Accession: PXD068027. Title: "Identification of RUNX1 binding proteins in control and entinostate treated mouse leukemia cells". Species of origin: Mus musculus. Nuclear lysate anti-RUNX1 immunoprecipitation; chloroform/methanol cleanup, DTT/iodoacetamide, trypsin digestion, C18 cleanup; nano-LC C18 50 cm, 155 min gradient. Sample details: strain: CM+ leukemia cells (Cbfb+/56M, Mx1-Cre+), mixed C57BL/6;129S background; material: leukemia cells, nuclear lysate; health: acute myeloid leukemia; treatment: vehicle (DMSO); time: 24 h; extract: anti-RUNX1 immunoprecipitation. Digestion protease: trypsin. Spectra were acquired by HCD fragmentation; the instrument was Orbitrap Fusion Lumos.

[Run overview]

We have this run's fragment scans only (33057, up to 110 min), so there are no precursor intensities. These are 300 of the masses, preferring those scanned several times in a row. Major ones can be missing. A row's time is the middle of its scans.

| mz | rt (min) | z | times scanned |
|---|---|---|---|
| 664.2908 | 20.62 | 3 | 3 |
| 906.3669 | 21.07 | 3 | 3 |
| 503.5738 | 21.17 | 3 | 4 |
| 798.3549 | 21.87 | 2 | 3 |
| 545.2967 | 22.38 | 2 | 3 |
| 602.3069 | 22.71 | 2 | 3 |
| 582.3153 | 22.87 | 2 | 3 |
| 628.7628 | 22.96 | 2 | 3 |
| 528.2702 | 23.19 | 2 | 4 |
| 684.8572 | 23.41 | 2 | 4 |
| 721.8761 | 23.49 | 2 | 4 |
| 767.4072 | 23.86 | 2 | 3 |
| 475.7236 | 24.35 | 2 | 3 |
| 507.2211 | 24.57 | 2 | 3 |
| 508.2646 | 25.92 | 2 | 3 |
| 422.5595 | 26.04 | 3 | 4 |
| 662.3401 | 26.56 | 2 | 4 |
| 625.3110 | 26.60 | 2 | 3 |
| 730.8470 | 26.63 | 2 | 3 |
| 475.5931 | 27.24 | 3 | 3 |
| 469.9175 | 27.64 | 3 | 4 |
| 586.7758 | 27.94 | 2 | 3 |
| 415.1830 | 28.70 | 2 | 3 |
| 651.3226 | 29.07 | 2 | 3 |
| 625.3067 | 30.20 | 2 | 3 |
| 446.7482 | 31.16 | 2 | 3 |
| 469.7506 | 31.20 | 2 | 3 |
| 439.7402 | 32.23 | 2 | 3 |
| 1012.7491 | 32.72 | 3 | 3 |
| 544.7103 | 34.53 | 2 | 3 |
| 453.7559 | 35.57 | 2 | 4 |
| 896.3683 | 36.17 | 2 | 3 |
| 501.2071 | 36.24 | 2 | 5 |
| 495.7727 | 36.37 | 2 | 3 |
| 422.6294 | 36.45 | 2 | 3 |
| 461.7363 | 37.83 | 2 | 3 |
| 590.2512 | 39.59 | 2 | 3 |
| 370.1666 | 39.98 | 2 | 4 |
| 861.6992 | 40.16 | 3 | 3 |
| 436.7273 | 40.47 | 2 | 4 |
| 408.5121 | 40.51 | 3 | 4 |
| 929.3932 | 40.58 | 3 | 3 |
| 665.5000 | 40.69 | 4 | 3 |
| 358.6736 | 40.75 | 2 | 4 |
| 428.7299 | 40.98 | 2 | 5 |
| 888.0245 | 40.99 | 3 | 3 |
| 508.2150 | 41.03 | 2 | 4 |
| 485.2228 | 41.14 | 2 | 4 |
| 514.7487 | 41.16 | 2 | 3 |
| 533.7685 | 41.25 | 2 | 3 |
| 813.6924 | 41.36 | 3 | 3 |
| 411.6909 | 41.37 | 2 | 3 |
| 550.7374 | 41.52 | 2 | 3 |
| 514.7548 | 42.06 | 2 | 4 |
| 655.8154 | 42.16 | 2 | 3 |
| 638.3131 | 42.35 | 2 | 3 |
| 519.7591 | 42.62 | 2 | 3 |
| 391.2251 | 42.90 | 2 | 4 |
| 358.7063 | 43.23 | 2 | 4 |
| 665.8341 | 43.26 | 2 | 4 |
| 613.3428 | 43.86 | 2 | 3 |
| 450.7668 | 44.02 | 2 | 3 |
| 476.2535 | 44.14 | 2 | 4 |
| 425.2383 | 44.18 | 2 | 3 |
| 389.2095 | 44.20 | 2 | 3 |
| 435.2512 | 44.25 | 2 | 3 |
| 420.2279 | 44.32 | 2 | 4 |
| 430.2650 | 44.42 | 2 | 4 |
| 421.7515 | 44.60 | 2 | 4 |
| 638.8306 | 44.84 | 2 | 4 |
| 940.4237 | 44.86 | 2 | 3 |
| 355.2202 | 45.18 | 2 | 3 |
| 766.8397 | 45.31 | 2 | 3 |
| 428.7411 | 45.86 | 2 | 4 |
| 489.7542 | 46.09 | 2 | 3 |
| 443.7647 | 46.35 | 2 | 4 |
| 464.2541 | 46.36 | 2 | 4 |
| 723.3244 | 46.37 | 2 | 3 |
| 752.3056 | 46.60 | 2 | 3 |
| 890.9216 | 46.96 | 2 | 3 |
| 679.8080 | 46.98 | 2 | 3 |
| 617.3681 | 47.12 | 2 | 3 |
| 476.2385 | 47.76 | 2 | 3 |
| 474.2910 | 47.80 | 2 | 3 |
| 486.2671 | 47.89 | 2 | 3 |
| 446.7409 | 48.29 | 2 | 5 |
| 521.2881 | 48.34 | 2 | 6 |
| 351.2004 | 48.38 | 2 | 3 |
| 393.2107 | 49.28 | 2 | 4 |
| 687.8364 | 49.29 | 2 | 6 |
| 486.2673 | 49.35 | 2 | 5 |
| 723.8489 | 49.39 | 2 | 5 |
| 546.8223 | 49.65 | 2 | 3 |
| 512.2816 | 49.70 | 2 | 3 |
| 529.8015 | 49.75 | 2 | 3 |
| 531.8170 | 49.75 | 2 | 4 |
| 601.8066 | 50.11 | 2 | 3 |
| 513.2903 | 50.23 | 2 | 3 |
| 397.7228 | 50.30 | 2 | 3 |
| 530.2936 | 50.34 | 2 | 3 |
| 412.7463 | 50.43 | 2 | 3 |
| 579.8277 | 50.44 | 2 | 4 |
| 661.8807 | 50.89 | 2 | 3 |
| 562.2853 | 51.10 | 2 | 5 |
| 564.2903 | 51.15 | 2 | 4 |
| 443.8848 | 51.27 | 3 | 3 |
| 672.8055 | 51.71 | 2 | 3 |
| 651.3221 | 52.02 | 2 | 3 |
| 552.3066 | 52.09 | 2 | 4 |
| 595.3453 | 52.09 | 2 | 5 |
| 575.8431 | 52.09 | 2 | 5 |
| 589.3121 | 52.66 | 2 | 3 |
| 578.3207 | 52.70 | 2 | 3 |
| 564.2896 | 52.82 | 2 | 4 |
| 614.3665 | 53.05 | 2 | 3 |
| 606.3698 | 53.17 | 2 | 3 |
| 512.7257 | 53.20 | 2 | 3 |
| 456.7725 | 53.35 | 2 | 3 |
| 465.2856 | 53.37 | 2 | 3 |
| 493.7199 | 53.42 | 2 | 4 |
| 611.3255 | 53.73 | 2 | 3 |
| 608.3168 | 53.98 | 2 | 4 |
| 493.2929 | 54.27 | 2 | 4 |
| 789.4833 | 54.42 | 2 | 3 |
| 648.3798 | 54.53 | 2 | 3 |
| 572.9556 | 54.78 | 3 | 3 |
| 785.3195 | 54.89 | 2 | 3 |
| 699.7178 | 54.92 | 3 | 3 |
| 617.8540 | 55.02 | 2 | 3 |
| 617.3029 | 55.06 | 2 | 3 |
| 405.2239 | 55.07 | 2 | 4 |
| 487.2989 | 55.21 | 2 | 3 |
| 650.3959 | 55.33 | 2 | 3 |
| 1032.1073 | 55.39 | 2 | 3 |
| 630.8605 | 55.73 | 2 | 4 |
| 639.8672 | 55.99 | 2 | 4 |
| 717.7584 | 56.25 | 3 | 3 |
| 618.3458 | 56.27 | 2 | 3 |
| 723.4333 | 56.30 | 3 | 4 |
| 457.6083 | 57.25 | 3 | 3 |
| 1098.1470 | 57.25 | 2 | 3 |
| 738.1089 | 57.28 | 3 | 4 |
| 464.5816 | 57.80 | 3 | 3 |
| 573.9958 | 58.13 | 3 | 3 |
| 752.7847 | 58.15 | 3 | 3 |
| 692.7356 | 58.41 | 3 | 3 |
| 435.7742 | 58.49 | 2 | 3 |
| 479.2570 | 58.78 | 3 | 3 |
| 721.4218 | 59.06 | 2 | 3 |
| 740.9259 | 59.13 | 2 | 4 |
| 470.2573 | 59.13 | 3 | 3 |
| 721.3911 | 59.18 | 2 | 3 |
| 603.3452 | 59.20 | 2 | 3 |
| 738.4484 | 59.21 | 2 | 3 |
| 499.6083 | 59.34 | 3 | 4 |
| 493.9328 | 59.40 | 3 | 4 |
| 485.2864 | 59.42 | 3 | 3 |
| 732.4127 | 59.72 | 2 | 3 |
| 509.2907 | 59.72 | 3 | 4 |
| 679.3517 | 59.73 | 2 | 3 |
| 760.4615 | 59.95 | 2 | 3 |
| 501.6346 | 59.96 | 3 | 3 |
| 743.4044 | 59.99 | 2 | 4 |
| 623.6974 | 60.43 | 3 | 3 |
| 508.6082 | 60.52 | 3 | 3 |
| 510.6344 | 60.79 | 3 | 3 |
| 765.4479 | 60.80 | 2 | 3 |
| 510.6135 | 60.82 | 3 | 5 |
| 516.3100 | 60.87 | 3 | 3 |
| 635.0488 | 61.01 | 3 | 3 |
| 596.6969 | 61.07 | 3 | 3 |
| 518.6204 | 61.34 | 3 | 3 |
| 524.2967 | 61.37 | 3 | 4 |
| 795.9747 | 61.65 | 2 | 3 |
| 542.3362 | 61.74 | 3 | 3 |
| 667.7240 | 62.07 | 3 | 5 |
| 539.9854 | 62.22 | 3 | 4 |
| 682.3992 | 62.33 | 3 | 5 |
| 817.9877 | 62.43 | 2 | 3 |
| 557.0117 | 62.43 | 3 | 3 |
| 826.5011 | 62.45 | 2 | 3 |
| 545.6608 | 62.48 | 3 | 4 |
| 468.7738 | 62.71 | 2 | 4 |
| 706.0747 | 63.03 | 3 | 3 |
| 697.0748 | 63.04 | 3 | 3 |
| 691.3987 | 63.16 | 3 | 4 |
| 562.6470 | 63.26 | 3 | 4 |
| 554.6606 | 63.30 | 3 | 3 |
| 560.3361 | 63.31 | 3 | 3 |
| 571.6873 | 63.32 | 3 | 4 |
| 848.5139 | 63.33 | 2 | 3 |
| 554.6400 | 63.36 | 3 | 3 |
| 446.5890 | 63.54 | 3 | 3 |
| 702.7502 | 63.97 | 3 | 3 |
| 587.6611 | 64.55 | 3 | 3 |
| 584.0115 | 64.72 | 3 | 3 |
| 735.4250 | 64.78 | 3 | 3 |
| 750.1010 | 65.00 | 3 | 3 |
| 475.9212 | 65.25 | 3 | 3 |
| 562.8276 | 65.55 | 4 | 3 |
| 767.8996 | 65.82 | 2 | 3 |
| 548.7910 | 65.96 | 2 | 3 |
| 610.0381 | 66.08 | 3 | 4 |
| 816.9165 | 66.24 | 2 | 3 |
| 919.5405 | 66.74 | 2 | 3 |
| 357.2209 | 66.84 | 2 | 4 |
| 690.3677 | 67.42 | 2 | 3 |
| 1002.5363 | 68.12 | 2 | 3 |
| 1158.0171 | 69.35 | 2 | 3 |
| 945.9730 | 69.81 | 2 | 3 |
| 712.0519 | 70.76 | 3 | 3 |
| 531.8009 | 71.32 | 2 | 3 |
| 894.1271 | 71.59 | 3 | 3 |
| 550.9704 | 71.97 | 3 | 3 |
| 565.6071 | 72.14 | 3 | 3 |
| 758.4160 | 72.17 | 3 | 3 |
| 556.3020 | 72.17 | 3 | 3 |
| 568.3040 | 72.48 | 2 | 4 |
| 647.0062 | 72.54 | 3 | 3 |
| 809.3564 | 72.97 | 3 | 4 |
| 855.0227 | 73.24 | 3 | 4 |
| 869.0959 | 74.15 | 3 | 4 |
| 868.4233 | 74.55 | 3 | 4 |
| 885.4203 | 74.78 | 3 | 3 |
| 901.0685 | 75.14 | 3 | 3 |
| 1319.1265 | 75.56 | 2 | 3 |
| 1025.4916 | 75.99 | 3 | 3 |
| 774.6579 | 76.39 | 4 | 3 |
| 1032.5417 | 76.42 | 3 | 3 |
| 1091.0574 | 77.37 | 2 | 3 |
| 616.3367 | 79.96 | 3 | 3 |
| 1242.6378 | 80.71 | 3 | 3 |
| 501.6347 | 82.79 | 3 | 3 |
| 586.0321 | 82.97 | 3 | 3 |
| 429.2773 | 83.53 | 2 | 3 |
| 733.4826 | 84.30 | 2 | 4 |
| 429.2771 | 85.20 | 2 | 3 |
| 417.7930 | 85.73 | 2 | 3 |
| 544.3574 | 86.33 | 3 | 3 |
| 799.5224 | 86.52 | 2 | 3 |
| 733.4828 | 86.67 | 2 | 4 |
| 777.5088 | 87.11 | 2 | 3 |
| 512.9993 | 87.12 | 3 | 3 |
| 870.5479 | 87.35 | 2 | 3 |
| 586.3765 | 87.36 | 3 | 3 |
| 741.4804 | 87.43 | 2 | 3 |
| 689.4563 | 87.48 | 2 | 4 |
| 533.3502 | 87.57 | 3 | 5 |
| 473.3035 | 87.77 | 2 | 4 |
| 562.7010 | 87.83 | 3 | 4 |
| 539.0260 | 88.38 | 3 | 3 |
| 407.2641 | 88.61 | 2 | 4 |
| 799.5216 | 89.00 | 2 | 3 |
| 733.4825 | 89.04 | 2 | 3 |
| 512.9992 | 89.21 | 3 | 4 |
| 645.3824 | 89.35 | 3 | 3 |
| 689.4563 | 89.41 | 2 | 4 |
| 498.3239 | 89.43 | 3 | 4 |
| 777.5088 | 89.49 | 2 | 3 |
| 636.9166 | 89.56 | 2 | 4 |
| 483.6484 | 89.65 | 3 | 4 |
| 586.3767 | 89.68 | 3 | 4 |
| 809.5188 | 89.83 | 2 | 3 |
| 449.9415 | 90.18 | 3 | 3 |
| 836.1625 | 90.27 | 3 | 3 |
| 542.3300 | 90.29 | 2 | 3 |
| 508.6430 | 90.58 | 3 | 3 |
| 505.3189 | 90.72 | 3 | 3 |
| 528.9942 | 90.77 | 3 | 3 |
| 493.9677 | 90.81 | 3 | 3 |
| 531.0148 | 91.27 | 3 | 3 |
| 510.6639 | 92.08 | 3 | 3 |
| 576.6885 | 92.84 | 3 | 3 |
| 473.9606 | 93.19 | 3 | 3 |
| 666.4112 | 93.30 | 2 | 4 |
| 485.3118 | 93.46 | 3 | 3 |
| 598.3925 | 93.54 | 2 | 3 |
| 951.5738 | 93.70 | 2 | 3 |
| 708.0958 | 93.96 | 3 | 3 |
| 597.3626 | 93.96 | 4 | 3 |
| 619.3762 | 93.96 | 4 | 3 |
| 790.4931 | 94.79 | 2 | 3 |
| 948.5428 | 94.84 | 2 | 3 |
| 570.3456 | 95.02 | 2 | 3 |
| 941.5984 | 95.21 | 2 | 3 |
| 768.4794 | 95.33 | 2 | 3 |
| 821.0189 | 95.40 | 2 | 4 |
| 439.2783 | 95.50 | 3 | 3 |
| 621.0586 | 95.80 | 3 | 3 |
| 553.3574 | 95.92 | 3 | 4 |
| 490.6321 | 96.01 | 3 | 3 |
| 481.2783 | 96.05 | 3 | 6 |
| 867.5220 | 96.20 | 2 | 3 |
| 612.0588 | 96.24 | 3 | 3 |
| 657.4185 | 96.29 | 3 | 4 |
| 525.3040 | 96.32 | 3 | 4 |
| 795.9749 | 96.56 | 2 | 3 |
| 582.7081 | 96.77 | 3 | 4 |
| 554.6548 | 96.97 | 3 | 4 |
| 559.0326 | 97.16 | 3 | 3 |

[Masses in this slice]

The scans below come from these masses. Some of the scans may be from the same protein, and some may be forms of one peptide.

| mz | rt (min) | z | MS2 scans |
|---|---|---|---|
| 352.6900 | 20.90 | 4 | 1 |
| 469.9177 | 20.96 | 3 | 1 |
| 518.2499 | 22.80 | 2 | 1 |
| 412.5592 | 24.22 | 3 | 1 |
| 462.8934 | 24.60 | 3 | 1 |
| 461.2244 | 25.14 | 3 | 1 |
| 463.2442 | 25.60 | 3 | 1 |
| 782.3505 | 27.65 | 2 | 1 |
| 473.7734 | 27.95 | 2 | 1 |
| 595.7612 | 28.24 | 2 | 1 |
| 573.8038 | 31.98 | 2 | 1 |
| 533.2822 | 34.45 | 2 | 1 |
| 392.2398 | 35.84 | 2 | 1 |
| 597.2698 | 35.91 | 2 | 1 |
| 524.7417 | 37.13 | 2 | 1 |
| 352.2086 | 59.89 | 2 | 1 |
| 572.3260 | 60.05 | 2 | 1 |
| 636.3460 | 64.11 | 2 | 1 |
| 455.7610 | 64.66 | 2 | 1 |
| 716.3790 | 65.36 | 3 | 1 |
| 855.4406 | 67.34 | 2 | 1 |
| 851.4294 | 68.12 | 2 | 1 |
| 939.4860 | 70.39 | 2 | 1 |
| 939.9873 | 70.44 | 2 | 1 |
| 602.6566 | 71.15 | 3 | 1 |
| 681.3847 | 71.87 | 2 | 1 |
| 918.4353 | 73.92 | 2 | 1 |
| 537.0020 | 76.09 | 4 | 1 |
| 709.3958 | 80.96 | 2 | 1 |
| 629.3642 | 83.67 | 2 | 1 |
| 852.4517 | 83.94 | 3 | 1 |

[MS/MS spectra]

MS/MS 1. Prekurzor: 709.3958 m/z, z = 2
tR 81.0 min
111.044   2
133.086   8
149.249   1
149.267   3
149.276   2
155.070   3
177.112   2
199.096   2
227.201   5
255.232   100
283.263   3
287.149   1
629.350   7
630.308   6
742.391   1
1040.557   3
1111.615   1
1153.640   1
Possible identities:
1) SYLHQILQGIVF (confidence 0.75)
2) other (confidence 0.25)
Source protein: Cyclin-dependent kinase 1 (Cdk1, P11440), if the peptide is right
Annotated peaks: b6 (742.391), b9 (1040.557), b10 (1153.640)

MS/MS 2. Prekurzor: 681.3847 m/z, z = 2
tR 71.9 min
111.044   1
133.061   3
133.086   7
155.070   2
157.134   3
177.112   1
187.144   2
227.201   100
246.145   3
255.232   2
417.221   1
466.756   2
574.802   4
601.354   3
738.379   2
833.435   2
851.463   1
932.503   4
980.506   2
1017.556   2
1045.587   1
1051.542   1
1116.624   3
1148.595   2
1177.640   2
Possible identities:
1) AIPSLHGPLMVLN (confidence 0.80)
2) other (confidence 0.20)
Source protein: Ran GTPase-activating protein 1 (Rangap1, P46061), if the peptide is right
Annotated peaks: y1 (133.061), a2 (157.134), y2 (246.145), b10 (1017.556), b11 (1116.624), y11 (1177.640)

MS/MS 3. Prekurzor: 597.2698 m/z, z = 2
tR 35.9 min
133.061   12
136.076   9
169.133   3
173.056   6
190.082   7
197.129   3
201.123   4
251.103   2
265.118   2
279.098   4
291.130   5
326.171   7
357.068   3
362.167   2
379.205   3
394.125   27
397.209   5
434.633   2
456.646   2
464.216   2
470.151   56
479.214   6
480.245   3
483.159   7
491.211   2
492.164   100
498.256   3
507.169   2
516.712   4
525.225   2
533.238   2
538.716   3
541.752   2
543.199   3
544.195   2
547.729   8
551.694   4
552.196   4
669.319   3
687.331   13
Possible identities:
1) YDDIPVEATGN (confidence 0.99)
Source protein: ATP-dependent RNA helicase DDX3X (Ddx3x, Q62167) (or a close relative)
Annotated peaks: y1 (133.061), immonium Y (136.076), y2-NH3 (173.056), y2 (190.082), a2 (251.103), b2 (279.098), y3 (291.130), int. DIP (326.171), y4 (362.167), b3 (394.125), int. PVEA (397.209), y5 (491.211), int. PVEAT (498.256), y7-H2O (669.319), y7 (687.331)

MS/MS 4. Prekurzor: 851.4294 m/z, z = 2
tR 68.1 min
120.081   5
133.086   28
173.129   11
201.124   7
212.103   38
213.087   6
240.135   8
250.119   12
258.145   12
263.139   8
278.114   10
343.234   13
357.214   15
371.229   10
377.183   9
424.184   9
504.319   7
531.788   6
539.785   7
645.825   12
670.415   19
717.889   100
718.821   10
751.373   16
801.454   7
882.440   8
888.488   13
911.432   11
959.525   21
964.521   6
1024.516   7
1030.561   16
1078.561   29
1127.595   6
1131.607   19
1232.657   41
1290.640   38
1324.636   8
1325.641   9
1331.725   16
Possible identities:
1) TVPNPDPVTMFQDIK (confidence 0.75)
2) other (confidence 0.25)
Source protein: Rac GTPase-activating protein 1 (Racgap1, Q9WVM1), if the peptide is right
Annotated peaks: immonium F (120.081), a2 (173.129), b2 (201.124), y3-H2O (357.214), int. PNPD (424.184), y9++ (539.785), y11++ (645.825), y13++ (751.373), y7 (882.440), y9 (1078.561), y11 (1290.640)

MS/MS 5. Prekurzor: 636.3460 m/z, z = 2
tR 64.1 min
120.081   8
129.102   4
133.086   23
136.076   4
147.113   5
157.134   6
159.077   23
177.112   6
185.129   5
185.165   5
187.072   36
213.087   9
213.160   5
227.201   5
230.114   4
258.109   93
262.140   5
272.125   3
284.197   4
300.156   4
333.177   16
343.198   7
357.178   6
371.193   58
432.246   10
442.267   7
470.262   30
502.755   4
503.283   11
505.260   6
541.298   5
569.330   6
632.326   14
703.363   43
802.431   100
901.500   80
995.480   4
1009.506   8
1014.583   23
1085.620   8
Possible identities:
1) DAALVVAEAVADK (confidence 0.99)
Source protein: Ran GTPase-activating protein 1 (Rangap1, P46061)
Annotated peaks: y1-H2O (129.102), y1 (147.113), int. AL-CO (157.134), a2 (159.077), int. AL (185.129), int. LV-CO (185.165), b2 (187.072), int. LV (213.160), a3 (230.114), b3 (258.109), y2 (262.140), int. AEA (272.125), int. ALV (284.197), int. VAE (300.156), y3 (333.177), a4 (343.198), int. AVAD (357.178), b4 (371.193), y4 (432.246), a5 (442.267), b5 (470.262), y5 (503.283), b6 (569.330), y6 (632.326), y7 (703.363), y8 (802.431), y9 (901.500), y10 (1014.583), y11 (1085.620)

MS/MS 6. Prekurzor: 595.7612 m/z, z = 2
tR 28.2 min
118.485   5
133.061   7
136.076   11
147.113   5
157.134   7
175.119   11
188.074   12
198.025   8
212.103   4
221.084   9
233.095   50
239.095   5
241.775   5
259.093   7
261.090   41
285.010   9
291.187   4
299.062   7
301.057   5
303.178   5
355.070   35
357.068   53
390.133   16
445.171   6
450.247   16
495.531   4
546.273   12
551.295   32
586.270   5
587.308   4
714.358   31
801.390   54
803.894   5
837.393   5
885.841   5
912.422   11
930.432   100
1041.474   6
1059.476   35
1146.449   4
Possible identities:
1) MEESYTFQR (confidence 0.99)
Source protein: Protein mono-ADP-ribosyltransferase PARP9 (Parp9, Q8CAS9)
Annotated peaks: immonium Y (136.076), y1 (175.119), a2 (233.095), int. EE (259.093), b2 (261.090), y2 (303.178), b3 (390.133), y3 (450.247), y4 (551.295), y5 (714.358), y6 (801.390), y7-H2O (912.422), y7 (930.432), y8-H2O (1041.474), y8 (1059.476)

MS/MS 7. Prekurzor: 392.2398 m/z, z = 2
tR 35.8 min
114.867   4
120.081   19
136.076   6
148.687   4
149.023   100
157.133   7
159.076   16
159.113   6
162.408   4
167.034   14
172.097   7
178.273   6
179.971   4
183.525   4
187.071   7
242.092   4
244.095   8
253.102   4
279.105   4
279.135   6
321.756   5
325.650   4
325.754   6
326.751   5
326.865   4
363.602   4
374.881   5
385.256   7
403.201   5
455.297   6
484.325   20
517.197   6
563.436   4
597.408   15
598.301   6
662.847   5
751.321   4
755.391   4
Possible identities:
1) DALVRPL (confidence 0.90)
Source protein: Replication factor C subunit 1 (Rfc1, P35601)
Annotated peaks: a2 (159.076), b2 (187.071), y3 (385.256), y4 (484.325), y5 (597.408)

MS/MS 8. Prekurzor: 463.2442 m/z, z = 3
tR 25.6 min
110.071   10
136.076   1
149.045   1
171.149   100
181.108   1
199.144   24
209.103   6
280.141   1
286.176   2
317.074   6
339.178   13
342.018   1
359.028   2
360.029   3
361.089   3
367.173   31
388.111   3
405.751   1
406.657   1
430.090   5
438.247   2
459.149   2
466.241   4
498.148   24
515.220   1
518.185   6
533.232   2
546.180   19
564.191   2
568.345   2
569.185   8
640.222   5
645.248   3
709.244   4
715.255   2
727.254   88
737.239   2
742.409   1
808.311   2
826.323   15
Possible identities:
1) RDSSSLSSPLNPK (confidence 0.90)
Source protein: Tyrosine-protein kinase BAZ1B (Baz1b, Q9Z277)
Annotated peaks: b7++ (367.173), b5-H2O (515.220), b5 (533.232), y5 (568.345), y7 (742.409)

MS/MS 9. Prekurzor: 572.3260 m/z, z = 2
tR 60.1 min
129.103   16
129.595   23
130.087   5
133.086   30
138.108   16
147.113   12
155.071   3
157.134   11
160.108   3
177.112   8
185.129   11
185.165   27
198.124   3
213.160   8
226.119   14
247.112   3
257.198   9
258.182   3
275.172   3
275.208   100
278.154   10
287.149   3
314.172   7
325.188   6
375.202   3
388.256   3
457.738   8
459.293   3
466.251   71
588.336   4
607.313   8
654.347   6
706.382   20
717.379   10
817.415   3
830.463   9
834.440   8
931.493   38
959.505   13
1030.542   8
Possible identities:
1) VIPQVTVEMK (confidence 0.99)
Source protein: DNA topoisomerase 2-alpha (Top2a, Q01320)
Annotated peaks: y1-H2O (129.103), y1-NH3 (130.087), y1 (147.113), a2 (185.165), b2 (213.160), y2 (278.154), int. PQV (325.188), y8-NH3++ (457.738), y8++ (466.251), y5 (607.313), int. PQVTVE (654.347), y6 (706.382), y7-NH3 (817.415), y7 (834.440), y8 (931.493)
Probable co-eluting peptide: LAELEEALQK [z=2] - b2 (185.129), y2 (275.172), b3 (314.172), y3 (388.256), y4 (459.293), y5 (588.336), y6 (717.379), y7 (830.463), y8 (959.505), y9 (1030.542)

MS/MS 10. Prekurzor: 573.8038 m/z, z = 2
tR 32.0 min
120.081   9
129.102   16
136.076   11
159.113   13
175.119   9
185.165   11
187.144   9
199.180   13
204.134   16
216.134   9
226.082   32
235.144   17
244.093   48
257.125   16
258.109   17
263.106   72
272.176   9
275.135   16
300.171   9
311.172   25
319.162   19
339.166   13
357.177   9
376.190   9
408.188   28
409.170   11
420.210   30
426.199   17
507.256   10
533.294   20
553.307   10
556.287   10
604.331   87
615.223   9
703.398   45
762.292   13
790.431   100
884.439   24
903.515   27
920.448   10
Possible identities:
1) ENISVALTDGK (confidence 0.99)
Source protein: BMP-2-inducible protein kinase (Bmp2k, Q91Z96)
Annotated peaks: y1-H2O (129.102), y2 (204.134), b2-H2O (226.082), b2 (244.093), y3 (319.162), b3-H2O (339.166), b3 (357.177), y4 (420.210), b4-H2O (426.199), y5 (533.294), y6 (604.331), y7 (703.398), y8 (790.431), y9 (903.515)

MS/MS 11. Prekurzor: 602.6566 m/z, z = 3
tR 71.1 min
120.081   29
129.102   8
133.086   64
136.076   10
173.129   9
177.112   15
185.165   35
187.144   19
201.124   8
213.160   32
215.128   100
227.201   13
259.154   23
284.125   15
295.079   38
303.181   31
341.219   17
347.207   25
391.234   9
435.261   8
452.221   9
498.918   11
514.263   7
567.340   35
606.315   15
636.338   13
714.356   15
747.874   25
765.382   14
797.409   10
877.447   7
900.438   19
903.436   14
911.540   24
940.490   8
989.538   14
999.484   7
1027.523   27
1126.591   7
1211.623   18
Possible identities:
1) VIVPADPTLWSTDHVR (confidence 0.90)
Source protein: Transcriptional regulator ERG (Erg, P81270)
Annotated peaks: a2 (185.165), b2 (213.160), int. PAD (284.125), y13+++ (498.918), y10++ (606.315), y6 (714.356), y13++ (747.874), y14++ (797.409), y7 (900.438), y10 (1211.623)

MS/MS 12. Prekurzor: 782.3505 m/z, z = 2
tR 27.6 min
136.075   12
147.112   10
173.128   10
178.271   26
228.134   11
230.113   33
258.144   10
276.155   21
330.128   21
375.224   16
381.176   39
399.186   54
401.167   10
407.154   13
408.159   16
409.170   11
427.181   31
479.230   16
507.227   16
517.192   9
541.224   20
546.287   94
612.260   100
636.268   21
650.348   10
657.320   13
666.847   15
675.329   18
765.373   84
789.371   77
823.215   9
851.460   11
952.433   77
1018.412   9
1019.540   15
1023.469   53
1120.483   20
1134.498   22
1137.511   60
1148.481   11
Possible identities:
1) [Gln->pyro-Glu]-QDSINAYNEPNSTK (confidence 0.99)
Source protein: SWI/SNF-related matrix-associated actin-dependent regulator of chromatin subfamily A member 5 (Smarca5, Q91ZW3)
Annotated peaks: immonium Y (136.075), y1 (147.112), int. IN (228.134), a4 (399.186), int. YNE (407.154), b4-H2O (409.170), b4 (427.181), b5 (541.224), y5 (546.287), b6 (612.260), y6-H2O (657.320), y6 (675.329), y7 (789.371), y8 (952.433), b9 (1018.412), y9 (1023.469), y10-NH3 (1120.483), y10 (1137.511)

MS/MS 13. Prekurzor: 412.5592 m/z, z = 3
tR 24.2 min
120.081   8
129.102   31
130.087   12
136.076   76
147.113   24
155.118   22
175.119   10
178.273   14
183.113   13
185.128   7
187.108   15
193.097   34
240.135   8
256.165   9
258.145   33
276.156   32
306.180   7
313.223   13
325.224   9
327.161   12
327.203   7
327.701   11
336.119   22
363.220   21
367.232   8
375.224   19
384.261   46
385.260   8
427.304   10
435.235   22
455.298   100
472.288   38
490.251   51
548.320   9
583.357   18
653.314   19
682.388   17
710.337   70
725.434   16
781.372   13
Possible identities:
1) KALAAAGYDVEK (confidence 0.99)
Source protein: Histone H1.3 (H1-3, P43277) (or a close relative)
Annotated peaks: y1-H2O (129.102), y1-NH3 (130.087), immonium Y (136.076), y1 (147.113), b2-NH3 (183.113), int. AL (185.128), int. ALA (256.165), y2-H2O (258.145), y2 (276.156), b3 (313.223), y5++ (327.161), int. ALAA (327.203), int. GYD (336.119), b4-NH3 (367.232), y3 (375.224), b4 (384.261), a5 (427.304), b5 (455.298), y4 (490.251), b7 (583.357), y5 (653.314), y6 (710.337), y7 (781.372)

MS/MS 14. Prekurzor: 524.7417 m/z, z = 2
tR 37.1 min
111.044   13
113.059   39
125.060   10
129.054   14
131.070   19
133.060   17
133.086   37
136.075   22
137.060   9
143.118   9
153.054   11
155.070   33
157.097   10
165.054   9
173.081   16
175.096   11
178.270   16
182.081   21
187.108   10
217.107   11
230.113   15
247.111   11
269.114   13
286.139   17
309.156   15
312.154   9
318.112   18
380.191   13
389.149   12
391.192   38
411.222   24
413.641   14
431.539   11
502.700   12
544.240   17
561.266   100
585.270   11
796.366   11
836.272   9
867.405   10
Possible identities:
1) VGEMAPPNAY (confidence 0.99)
Source protein: Dolichyl-diphosphooligosaccharide--protein glycosyltransferase 48 kDa subunit (Ddost, O54734)
Annotated peaks: immonium Y (136.075), b2 (157.097), y1 (182.081), b3 (286.139), int. PPN (309.156), int. GEM (318.112), int. APPN (380.191), int. GEMA (389.149), y5-NH3 (544.240), y5 (561.266), b6 (585.270), b8 (796.366), b9 (867.405)

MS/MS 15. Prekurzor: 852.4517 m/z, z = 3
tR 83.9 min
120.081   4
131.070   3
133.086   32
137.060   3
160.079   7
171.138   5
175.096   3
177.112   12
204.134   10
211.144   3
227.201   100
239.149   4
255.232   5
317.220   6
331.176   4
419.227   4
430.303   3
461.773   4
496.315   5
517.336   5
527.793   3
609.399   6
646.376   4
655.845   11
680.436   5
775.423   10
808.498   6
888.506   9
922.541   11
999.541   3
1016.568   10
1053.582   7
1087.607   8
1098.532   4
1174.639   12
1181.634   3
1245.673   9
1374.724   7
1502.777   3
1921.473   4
Possible identities:
1) LPLTALAQNMQEASAQLEESLLGK (confidence 0.99)
Source protein: Rho GTPase-activating protein 17 (Arhgap17, Q3UIA2)
Annotated peaks: y2 (204.134), b2 (211.144), y3 (317.220), y4 (430.303), b5 (496.315), y5 (517.336), b6 (609.399), y6 (646.376), b7 (680.436), y7 (775.423), b8 (808.498), y8 (888.506), b9 (922.541), y9-NH3 (999.541), y9 (1016.568), b10 (1053.582), y10 (1087.607), y11 (1174.639), b11 (1181.634), y12 (1245.673), y13 (1374.724), y14 (1502.777)

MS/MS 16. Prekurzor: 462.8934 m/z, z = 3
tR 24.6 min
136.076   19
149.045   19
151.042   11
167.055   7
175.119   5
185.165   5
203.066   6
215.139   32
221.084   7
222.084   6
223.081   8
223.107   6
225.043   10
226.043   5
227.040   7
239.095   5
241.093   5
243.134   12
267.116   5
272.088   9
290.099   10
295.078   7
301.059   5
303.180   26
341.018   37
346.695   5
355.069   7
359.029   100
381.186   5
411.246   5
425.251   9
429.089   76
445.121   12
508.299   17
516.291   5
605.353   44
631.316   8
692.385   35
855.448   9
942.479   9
Possible identities:
1) LESDSYSPPHVR (confidence 0.99)
Source protein: Ral GTPase-activating protein subunit beta (Ralgapb, Q8BQZ4)
Annotated peaks: immonium Y (136.076), y1 (175.119), a2 (215.139), b2 (243.134), int. SDS-H2O (272.088), int. SDS (290.099), y5++ (303.180), y6++ (346.695), y3 (411.246), y4 (508.299), y5 (605.353), y6 (692.385), y7 (855.448), y8 (942.479)

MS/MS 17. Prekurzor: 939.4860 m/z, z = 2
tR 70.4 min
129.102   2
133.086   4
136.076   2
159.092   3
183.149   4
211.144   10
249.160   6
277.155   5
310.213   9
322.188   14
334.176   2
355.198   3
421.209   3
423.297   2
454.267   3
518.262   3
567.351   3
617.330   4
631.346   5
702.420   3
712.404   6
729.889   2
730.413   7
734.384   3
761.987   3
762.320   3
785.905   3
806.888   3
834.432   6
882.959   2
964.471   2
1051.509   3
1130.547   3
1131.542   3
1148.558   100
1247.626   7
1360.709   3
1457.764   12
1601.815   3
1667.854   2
Possible identities:
1) LYGSPLVPSTESPLDFR (confidence 0.99)
Source protein: Zinc finger protein Gfi-1b (Gfi1b, O70237)
Annotated peaks: immonium Y (136.076), int. PL-CO (183.149), int. PL (211.144), a2 (249.160), b2 (277.155), int. PLV (310.213), y2 (322.188), b3 (334.176), int. GSPL (355.198), b4 (421.209), b5 (518.262), b6 (631.346), a7 (702.420), b7-H2O (712.404), b7 (730.413), y6 (734.384), y8 (964.471), y9 (1051.509), y10-H2O (1130.547), y10-NH3 (1131.542), y10 (1148.558), y11 (1247.626), y12 (1360.709), y13 (1457.764), y15 (1601.815)

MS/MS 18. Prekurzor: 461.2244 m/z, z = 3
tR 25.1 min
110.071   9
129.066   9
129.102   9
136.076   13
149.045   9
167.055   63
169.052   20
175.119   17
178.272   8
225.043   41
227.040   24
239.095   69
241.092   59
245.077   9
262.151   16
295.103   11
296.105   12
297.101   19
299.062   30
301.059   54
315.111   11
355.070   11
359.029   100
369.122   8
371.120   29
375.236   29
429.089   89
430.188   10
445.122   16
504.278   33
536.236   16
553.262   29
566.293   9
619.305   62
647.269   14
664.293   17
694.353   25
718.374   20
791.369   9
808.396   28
Possible identities:
1) KEDYQVDELSR (confidence 0.99)
Source protein: Condensin-2 complex subunit D3 (Ncapd3, Q6ZQK0)
Annotated peaks: immonium Y (136.076), y1 (175.119), y2 (262.151), y3 (375.236), y4 (504.278), b4 (536.236), y5 (619.305), b5-NH3 (647.269), b5 (664.293), y6 (718.374)

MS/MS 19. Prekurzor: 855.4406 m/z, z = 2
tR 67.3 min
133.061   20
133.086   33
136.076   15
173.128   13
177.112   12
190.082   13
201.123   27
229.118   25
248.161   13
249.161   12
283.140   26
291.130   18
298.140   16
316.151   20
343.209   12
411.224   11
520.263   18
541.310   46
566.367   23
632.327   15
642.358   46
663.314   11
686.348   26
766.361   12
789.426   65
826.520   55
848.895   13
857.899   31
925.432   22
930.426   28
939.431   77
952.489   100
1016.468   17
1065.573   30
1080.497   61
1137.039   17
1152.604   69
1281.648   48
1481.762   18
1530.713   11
Possible identities:
1) VESLESLYFTPTPAR (confidence 0.99)
Source protein: Nuclear mitotic apparatus protein 1 (Numa1, E9Q7G0)
Annotated peaks: immonium Y (136.076), a2 (201.123), b2 (229.118), b3-H2O (298.140), b3 (316.151), y3 (343.209), b4-H2O (411.224), y5 (541.310), y11-H2O++ (632.327), y6 (642.358), y7 (789.426), y8 (952.489), y9 (1065.573), y10 (1152.604), y11 (1281.648), y13 (1481.762)

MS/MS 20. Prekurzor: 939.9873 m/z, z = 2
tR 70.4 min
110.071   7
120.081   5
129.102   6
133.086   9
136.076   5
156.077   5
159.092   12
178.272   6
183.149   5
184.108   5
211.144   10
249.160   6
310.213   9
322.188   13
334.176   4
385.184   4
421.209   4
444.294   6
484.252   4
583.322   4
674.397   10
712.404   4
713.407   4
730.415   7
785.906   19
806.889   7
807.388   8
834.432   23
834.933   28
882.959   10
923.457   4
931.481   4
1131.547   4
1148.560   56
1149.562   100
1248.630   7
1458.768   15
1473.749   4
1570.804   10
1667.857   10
Possible identities:
1) LYGSPLVPSTESPLDFR isolated at M+1 (confidence 0.90)
Source protein: Zinc finger protein Gfi-1b (Gfi1b, O70237)
Annotated peaks: immonium F (120.081), immonium Y (136.076), a2 (249.160), int. PLV (310.213), y2 (322.188), b3 (334.176), b4 (421.209), b7-H2O (712.404), b7-H2O isotope (713.407), b7 (730.415), y10 (1148.560), y10 isotope (1149.562)

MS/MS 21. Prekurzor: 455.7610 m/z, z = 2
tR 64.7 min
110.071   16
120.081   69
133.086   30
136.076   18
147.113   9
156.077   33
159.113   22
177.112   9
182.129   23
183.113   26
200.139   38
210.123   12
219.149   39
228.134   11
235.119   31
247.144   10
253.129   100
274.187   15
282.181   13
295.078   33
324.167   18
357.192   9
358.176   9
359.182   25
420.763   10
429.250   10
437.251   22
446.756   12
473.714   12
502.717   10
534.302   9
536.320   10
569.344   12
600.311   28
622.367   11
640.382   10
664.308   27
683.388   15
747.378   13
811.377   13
Possible identities:
1) QVFVLAPH (confidence 0.99)
Source protein: Interleukin-1 receptor-like 1 (Il1rl1, P14719)
Annotated peaks: immonium H (110.071), immonium F (120.081), y1 (156.077), a2 (200.139), b2-H2O (210.123), int. VF-CO (219.149), b2 (228.134), y2-H2O (235.119), int. VF (247.144), y2 (253.129), int. LAP (282.181), y3 (324.167), b3-H2O (357.192), b3-NH3 (358.176), y4 (437.251), prec-H2O++ (446.756), y5 (536.320), b5-H2O (569.344), b6-H2O (640.382), y6 (683.388)

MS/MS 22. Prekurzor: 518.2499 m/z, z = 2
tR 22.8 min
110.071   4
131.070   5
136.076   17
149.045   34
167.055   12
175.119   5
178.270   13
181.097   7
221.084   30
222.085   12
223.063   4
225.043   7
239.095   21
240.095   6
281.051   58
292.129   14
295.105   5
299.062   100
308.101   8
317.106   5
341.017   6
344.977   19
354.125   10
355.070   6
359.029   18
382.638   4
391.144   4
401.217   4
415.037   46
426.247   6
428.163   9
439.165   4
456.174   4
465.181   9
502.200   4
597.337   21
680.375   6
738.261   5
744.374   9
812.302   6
Possible identities:
1) YQM[Oxidation]PVPER (confidence 0.90)
Source protein: Interleukin-1 receptor-like 1 (Il1rl1, P14719)
Annotated peaks: immonium Y (136.076), y1 (175.119), b2 (292.129), y3 (401.217), b3 (439.165), y5 (597.337), y6-CH4SO (680.375), y6 (744.374)

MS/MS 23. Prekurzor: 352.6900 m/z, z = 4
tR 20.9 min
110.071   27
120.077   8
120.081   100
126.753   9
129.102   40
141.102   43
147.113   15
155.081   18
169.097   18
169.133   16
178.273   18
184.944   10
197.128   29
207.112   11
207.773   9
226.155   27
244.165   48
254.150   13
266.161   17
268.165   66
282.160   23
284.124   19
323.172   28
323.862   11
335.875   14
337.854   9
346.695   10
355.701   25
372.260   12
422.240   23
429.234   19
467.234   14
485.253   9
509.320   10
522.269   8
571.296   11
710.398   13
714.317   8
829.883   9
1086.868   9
Possible identities:
1) VPAPGEFSNHKPK (confidence 0.99)
Source protein: BMP-2-inducible protein kinase (Bmp2k, Q91Z96)
Annotated peaks: immonium H (110.071), immonium F (120.081), y1-H2O (129.102), int. PA-CO (141.102), y1 (147.113), int. PG (155.081), int. PA (169.097), a2 (169.133), b2 (197.128), y2-H2O (226.155), y2 (244.165), int. HK (266.161), b3 (268.165), int. PGE (284.124), int. PAPG (323.172), y6-H2O++ (346.695), y6++ (355.701), y3 (372.260), b5 (422.240), y7++ (429.234), int. SNHK (467.234), y4 (509.320), y9++ (522.269), y6 (710.398)

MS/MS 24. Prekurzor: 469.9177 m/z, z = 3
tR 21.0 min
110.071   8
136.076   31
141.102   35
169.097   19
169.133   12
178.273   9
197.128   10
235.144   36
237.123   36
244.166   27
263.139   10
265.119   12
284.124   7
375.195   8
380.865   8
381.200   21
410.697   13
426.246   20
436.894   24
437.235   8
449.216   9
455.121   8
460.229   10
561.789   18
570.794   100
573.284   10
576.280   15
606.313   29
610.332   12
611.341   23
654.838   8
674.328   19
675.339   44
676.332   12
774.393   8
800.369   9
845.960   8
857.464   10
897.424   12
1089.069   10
Possible identities:
1) VPAPGEFSNHKPK (confidence 0.90)
Source protein: BMP-2-inducible protein kinase (Bmp2k, Q91Z96)
Annotated peaks: immonium H (110.071), a2 (169.133), b2 (197.128), y2 (244.166), int. PGE (284.124), y10+++ (380.865), y12+++ (436.894), y10-H2O++ (561.789), y10++ (570.794), y11++ (606.313), y12++ (654.838), y7 (857.464)

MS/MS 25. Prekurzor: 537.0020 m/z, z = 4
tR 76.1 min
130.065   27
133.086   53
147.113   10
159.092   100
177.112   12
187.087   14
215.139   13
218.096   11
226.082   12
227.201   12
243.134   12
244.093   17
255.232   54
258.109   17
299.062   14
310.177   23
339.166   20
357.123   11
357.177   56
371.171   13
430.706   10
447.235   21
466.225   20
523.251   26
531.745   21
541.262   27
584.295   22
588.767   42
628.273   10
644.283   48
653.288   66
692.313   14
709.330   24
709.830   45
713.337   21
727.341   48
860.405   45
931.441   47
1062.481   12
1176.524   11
Possible identities:
1) QEVPSWLENMAFEHHYK (confidence 0.99)
Source protein: ATP-dependent RNA helicase DDX3X (Ddx3x, Q62167) (or a close relative)
Annotated peaks: y1 (147.113), immonium W (159.092), int. LE-CO (215.139), int. EN-H2O (226.082), int. LE (243.134), int. EN (244.093), b2 (258.109), y2 (310.177), b3-H2O (339.166), b3 (357.177), int. PSW (371.171), y6++ (430.706), y3 (447.235), y7++ (466.225), b5-H2O (523.251), y8++ (531.745), b5 (541.262), y4 (584.295), y9++ (588.767), y10-H2O++ (644.283), y10++ (653.288), b6-H2O (709.330), y11++ (709.830), y5 (713.337), b6 (727.341), y6 (860.405), y7 (931.441), y8 (1062.481), y9 (1176.524)

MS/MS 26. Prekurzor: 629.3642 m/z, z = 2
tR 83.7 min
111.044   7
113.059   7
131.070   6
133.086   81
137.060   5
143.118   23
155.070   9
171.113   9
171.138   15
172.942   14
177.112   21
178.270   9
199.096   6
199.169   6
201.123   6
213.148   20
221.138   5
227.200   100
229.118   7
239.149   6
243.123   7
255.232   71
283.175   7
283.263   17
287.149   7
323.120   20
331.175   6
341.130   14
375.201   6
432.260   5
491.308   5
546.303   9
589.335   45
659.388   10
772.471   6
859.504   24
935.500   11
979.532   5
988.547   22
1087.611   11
Possible identities:
1) GIVESILNWVK (confidence 0.99)
Source protein: DNA topoisomerase 2-alpha (Top2a, Q01320) (or a close relative)
Annotated peaks: a2 (143.118), b2 (171.113), y3 (432.260), y4 (546.303), y5 (659.388), y6 (772.471), y7 (859.504), y8 (988.547), y9 (1087.611)

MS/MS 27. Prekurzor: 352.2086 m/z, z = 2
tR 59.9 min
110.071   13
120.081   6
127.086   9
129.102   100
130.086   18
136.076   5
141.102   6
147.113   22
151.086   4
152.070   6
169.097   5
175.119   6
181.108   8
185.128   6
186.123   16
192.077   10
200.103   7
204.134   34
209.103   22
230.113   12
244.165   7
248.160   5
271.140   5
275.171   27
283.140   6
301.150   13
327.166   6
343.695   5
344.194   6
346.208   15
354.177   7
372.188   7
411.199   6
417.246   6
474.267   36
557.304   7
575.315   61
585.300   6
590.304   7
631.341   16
Possible identities:
1) KTGAAAGK (confidence 0.99)
Source protein: Histone H1.3 (H1-3, P43277)
Annotated peaks: y1-H2O (129.102), y1-NH3 (130.086), y1 (147.113), y2-H2O (186.123), int. GAA (200.103), y2 (204.134), int. TGA (230.113), int. GAAA (271.140), y3 (275.171), int. TGAA (301.150), prec-NH3++ (343.695), y4 (346.208), y5 (417.246), y6 (474.267), b7 (557.304), y7 (575.315)

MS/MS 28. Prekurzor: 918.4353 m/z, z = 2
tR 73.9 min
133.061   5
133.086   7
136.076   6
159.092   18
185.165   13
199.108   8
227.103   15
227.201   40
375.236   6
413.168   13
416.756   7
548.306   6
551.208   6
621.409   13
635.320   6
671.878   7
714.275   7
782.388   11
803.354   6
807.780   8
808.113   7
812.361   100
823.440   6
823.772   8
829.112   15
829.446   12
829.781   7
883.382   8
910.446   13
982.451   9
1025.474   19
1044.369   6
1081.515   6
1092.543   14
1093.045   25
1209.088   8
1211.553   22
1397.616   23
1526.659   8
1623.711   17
Possible identities:
1) IVPEGEWDQFMESLR (confidence 0.99)
Source protein: RNA cytosine C(5)-methyltransferase NSUN2 (Nsun2, Q1HFZ0)
Annotated peaks: immonium W (159.092), a2 (185.165), int. PE-CO (199.108), int. PE (227.103), y3 (375.236), int. PEGE (413.168), y5 (635.320), int. PEGEWD (714.275), y6 (782.388), y13-H2O++ (803.354), y13++ (812.361), y7 (910.446), y8 (1025.474), y9 (1211.553), y11 (1397.616), y12 (1526.659), y13 (1623.711)

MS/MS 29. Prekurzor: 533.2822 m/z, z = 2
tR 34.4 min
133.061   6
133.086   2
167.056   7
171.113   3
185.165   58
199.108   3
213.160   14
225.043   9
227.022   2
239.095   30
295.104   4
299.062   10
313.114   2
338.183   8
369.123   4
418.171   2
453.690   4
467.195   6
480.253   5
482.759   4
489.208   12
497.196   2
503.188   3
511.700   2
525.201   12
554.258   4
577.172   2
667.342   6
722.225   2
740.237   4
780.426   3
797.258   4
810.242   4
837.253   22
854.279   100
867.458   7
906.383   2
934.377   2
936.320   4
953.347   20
Possible identities:
1) TPSLITDYR (confidence 0.90)
Source protein: DNA topoisomerase 2-alpha (Top2a, Q01320)
Annotated peaks: a2 (171.113), b2 (199.108), y2 (338.183), y8++ (482.759), y4 (554.258), y5 (667.342), y6 (780.426), y7 (867.458)

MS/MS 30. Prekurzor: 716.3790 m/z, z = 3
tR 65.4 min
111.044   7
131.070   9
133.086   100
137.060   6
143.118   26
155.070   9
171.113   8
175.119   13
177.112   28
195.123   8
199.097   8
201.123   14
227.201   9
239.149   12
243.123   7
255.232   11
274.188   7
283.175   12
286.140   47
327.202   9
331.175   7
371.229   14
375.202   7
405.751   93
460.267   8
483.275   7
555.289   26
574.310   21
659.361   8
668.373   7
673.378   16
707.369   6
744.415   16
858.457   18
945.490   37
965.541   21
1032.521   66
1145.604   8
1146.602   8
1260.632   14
Possible identities:
1) SPPGHPAPPVASSPTVIPGEPR (confidence 0.60)
2) other (confidence 0.40)
Source protein: Interleukin-3 receptor class 2 subunit beta (Csf2rb2, P26954) (or a close relative), if the peptide is right
Annotated peaks: y1 (175.119), y9++ (483.275), y5 (555.289), y6 (668.373), y9 (965.541)

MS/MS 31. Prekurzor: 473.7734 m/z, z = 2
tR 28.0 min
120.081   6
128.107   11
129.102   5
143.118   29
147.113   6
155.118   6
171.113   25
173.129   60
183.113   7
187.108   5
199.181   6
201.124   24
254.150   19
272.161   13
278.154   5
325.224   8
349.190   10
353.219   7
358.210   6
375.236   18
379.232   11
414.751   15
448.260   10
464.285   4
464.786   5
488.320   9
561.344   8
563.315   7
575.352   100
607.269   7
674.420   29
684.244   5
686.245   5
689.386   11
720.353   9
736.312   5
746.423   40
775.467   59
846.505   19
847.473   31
Possible identities:
1) VTGQIVAMK (confidence 0.99)
Source protein: Cyclin-dependent kinase 1 (Cdk1, P11440)
Annotated peaks: y1-H2O (129.102), y1 (147.113), a2 (173.129), b2-H2O (183.113), b2 (201.124), y2 (278.154), y3 (349.190), y4 (448.260), y5 (561.344), y7 (746.423), y8 (847.473)

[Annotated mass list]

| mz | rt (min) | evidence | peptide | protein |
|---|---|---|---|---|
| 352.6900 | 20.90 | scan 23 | VPAPGEFSNHKPK | Bmp2k |
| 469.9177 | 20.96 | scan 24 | VPAPGEFSNHKPK | Bmp2k |
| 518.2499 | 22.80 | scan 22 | YQM[Oxidation]PVPER | Il1rl1 |
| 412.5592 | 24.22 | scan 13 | KALAAAGYDVEK | H1-3 (or a close relative) |
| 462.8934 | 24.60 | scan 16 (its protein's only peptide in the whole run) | LESDSYSPPHVR | Ralgapb (rests on one peptide) |
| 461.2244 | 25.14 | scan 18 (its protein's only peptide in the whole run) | KEDYQVDELSR | Ncapd3 (rests on one peptide) |
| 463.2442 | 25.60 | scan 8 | RDSSSLSSPLNPK | Baz1b |
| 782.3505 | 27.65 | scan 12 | [Gln->pyro-Glu]-QDSINAYNEPNSTK | Smarca5 |
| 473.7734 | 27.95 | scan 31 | VTGQIVAMK | Cdk1 |
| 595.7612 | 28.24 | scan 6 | MEESYTFQR | Parp9 |
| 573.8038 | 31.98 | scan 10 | ENISVALTDGK | Bmp2k |
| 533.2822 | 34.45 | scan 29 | TPSLITDYR | Top2a |
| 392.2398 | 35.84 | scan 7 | DALVRPL | Rfc1 |
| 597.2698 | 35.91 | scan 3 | YDDIPVEATGN | Ddx3x (or a close relative) |
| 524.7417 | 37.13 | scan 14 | VGEMAPPNAY | Ddost |
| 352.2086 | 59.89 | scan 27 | KTGAAAGK | H1-3 |
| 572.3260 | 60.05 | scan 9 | VIPQVTVEMK | Top2a |
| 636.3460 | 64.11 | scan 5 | DAALVVAEAVADK | Rangap1 |
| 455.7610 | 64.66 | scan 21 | QVFVLAPH | Il1rl1 |
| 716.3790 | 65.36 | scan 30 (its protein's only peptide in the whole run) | SPPGHPAPPVASSPTVIPGEPR (uncertain) | Csf2rb2 (or a close relative), if the peptide is right (rests on one peptide) |
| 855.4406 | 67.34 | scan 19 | VESLESLYFTPTPAR | Numa1 |
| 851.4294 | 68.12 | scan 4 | TVPNPDPVTMFQDIK (uncertain) | Racgap1, if the peptide is right |
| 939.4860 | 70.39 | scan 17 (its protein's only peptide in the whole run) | LYGSPLVPSTESPLDFR | Gfi1b (rests on one peptide) |
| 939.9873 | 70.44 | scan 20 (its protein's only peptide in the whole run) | LYGSPLVPSTESPLDFR isolated at M+1 | Gfi1b (rests on one peptide) |
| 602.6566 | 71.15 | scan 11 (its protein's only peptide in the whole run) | VIVPADPTLWSTDHVR | Erg (rests on one peptide) |
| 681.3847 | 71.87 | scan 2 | AIPSLHGPLMVLN (uncertain) | Rangap1, if the peptide is right |
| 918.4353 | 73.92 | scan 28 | IVPEGEWDQFMESLR | Nsun2 |
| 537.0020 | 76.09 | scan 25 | QEVPSWLENMAFEHHYK | Ddx3x (or a close relative) |
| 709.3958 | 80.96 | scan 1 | SYLHQILQGIVF (uncertain) | Cdk1, if the peptide is right |
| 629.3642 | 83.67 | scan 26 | GIVESILNWVK | Top2a (or a close relative) |
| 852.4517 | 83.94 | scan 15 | LPLTALAQNMQEASAQLEESLLGK | Arhgap17 |

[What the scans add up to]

- Scans 3 and 25: 2 peptides of ATP-dependent RNA helicase DDX3X (Ddx3x, Q62167). These scans cover residues 163-173 and 565-581 of its 662 residues. Each could also come from a close relative.
- Scans 9, 26 and 29: 3 peptides of DNA topoisomerase 2-alpha (Top2a, Q01320). These scans cover residues 405-415, 949-957 and 1217-1226 of its 1528 residues. 1 of the peptides could also come from a close relative.
- Scans 10, 23 and 24: 2 peptides of BMP-2-inducible protein kinase (Bmp2k, Q91Z96). These scans cover residues 394-406 and 1024-1034 of its 1138 residues.
- Scans 13 and 27: 2 peptides of Histone H1.3 (H1-3, P43277). These scans cover residues 26-33 and 65-76 of its 221 residues. 1 of the peptides could also come from a close relative.
- Scans 21 and 22: 2 peptides of Interleukin-1 receptor-like 1 (Il1rl1, P14719). These scans cover residues 449-456 and 538-545 of its 567 residues.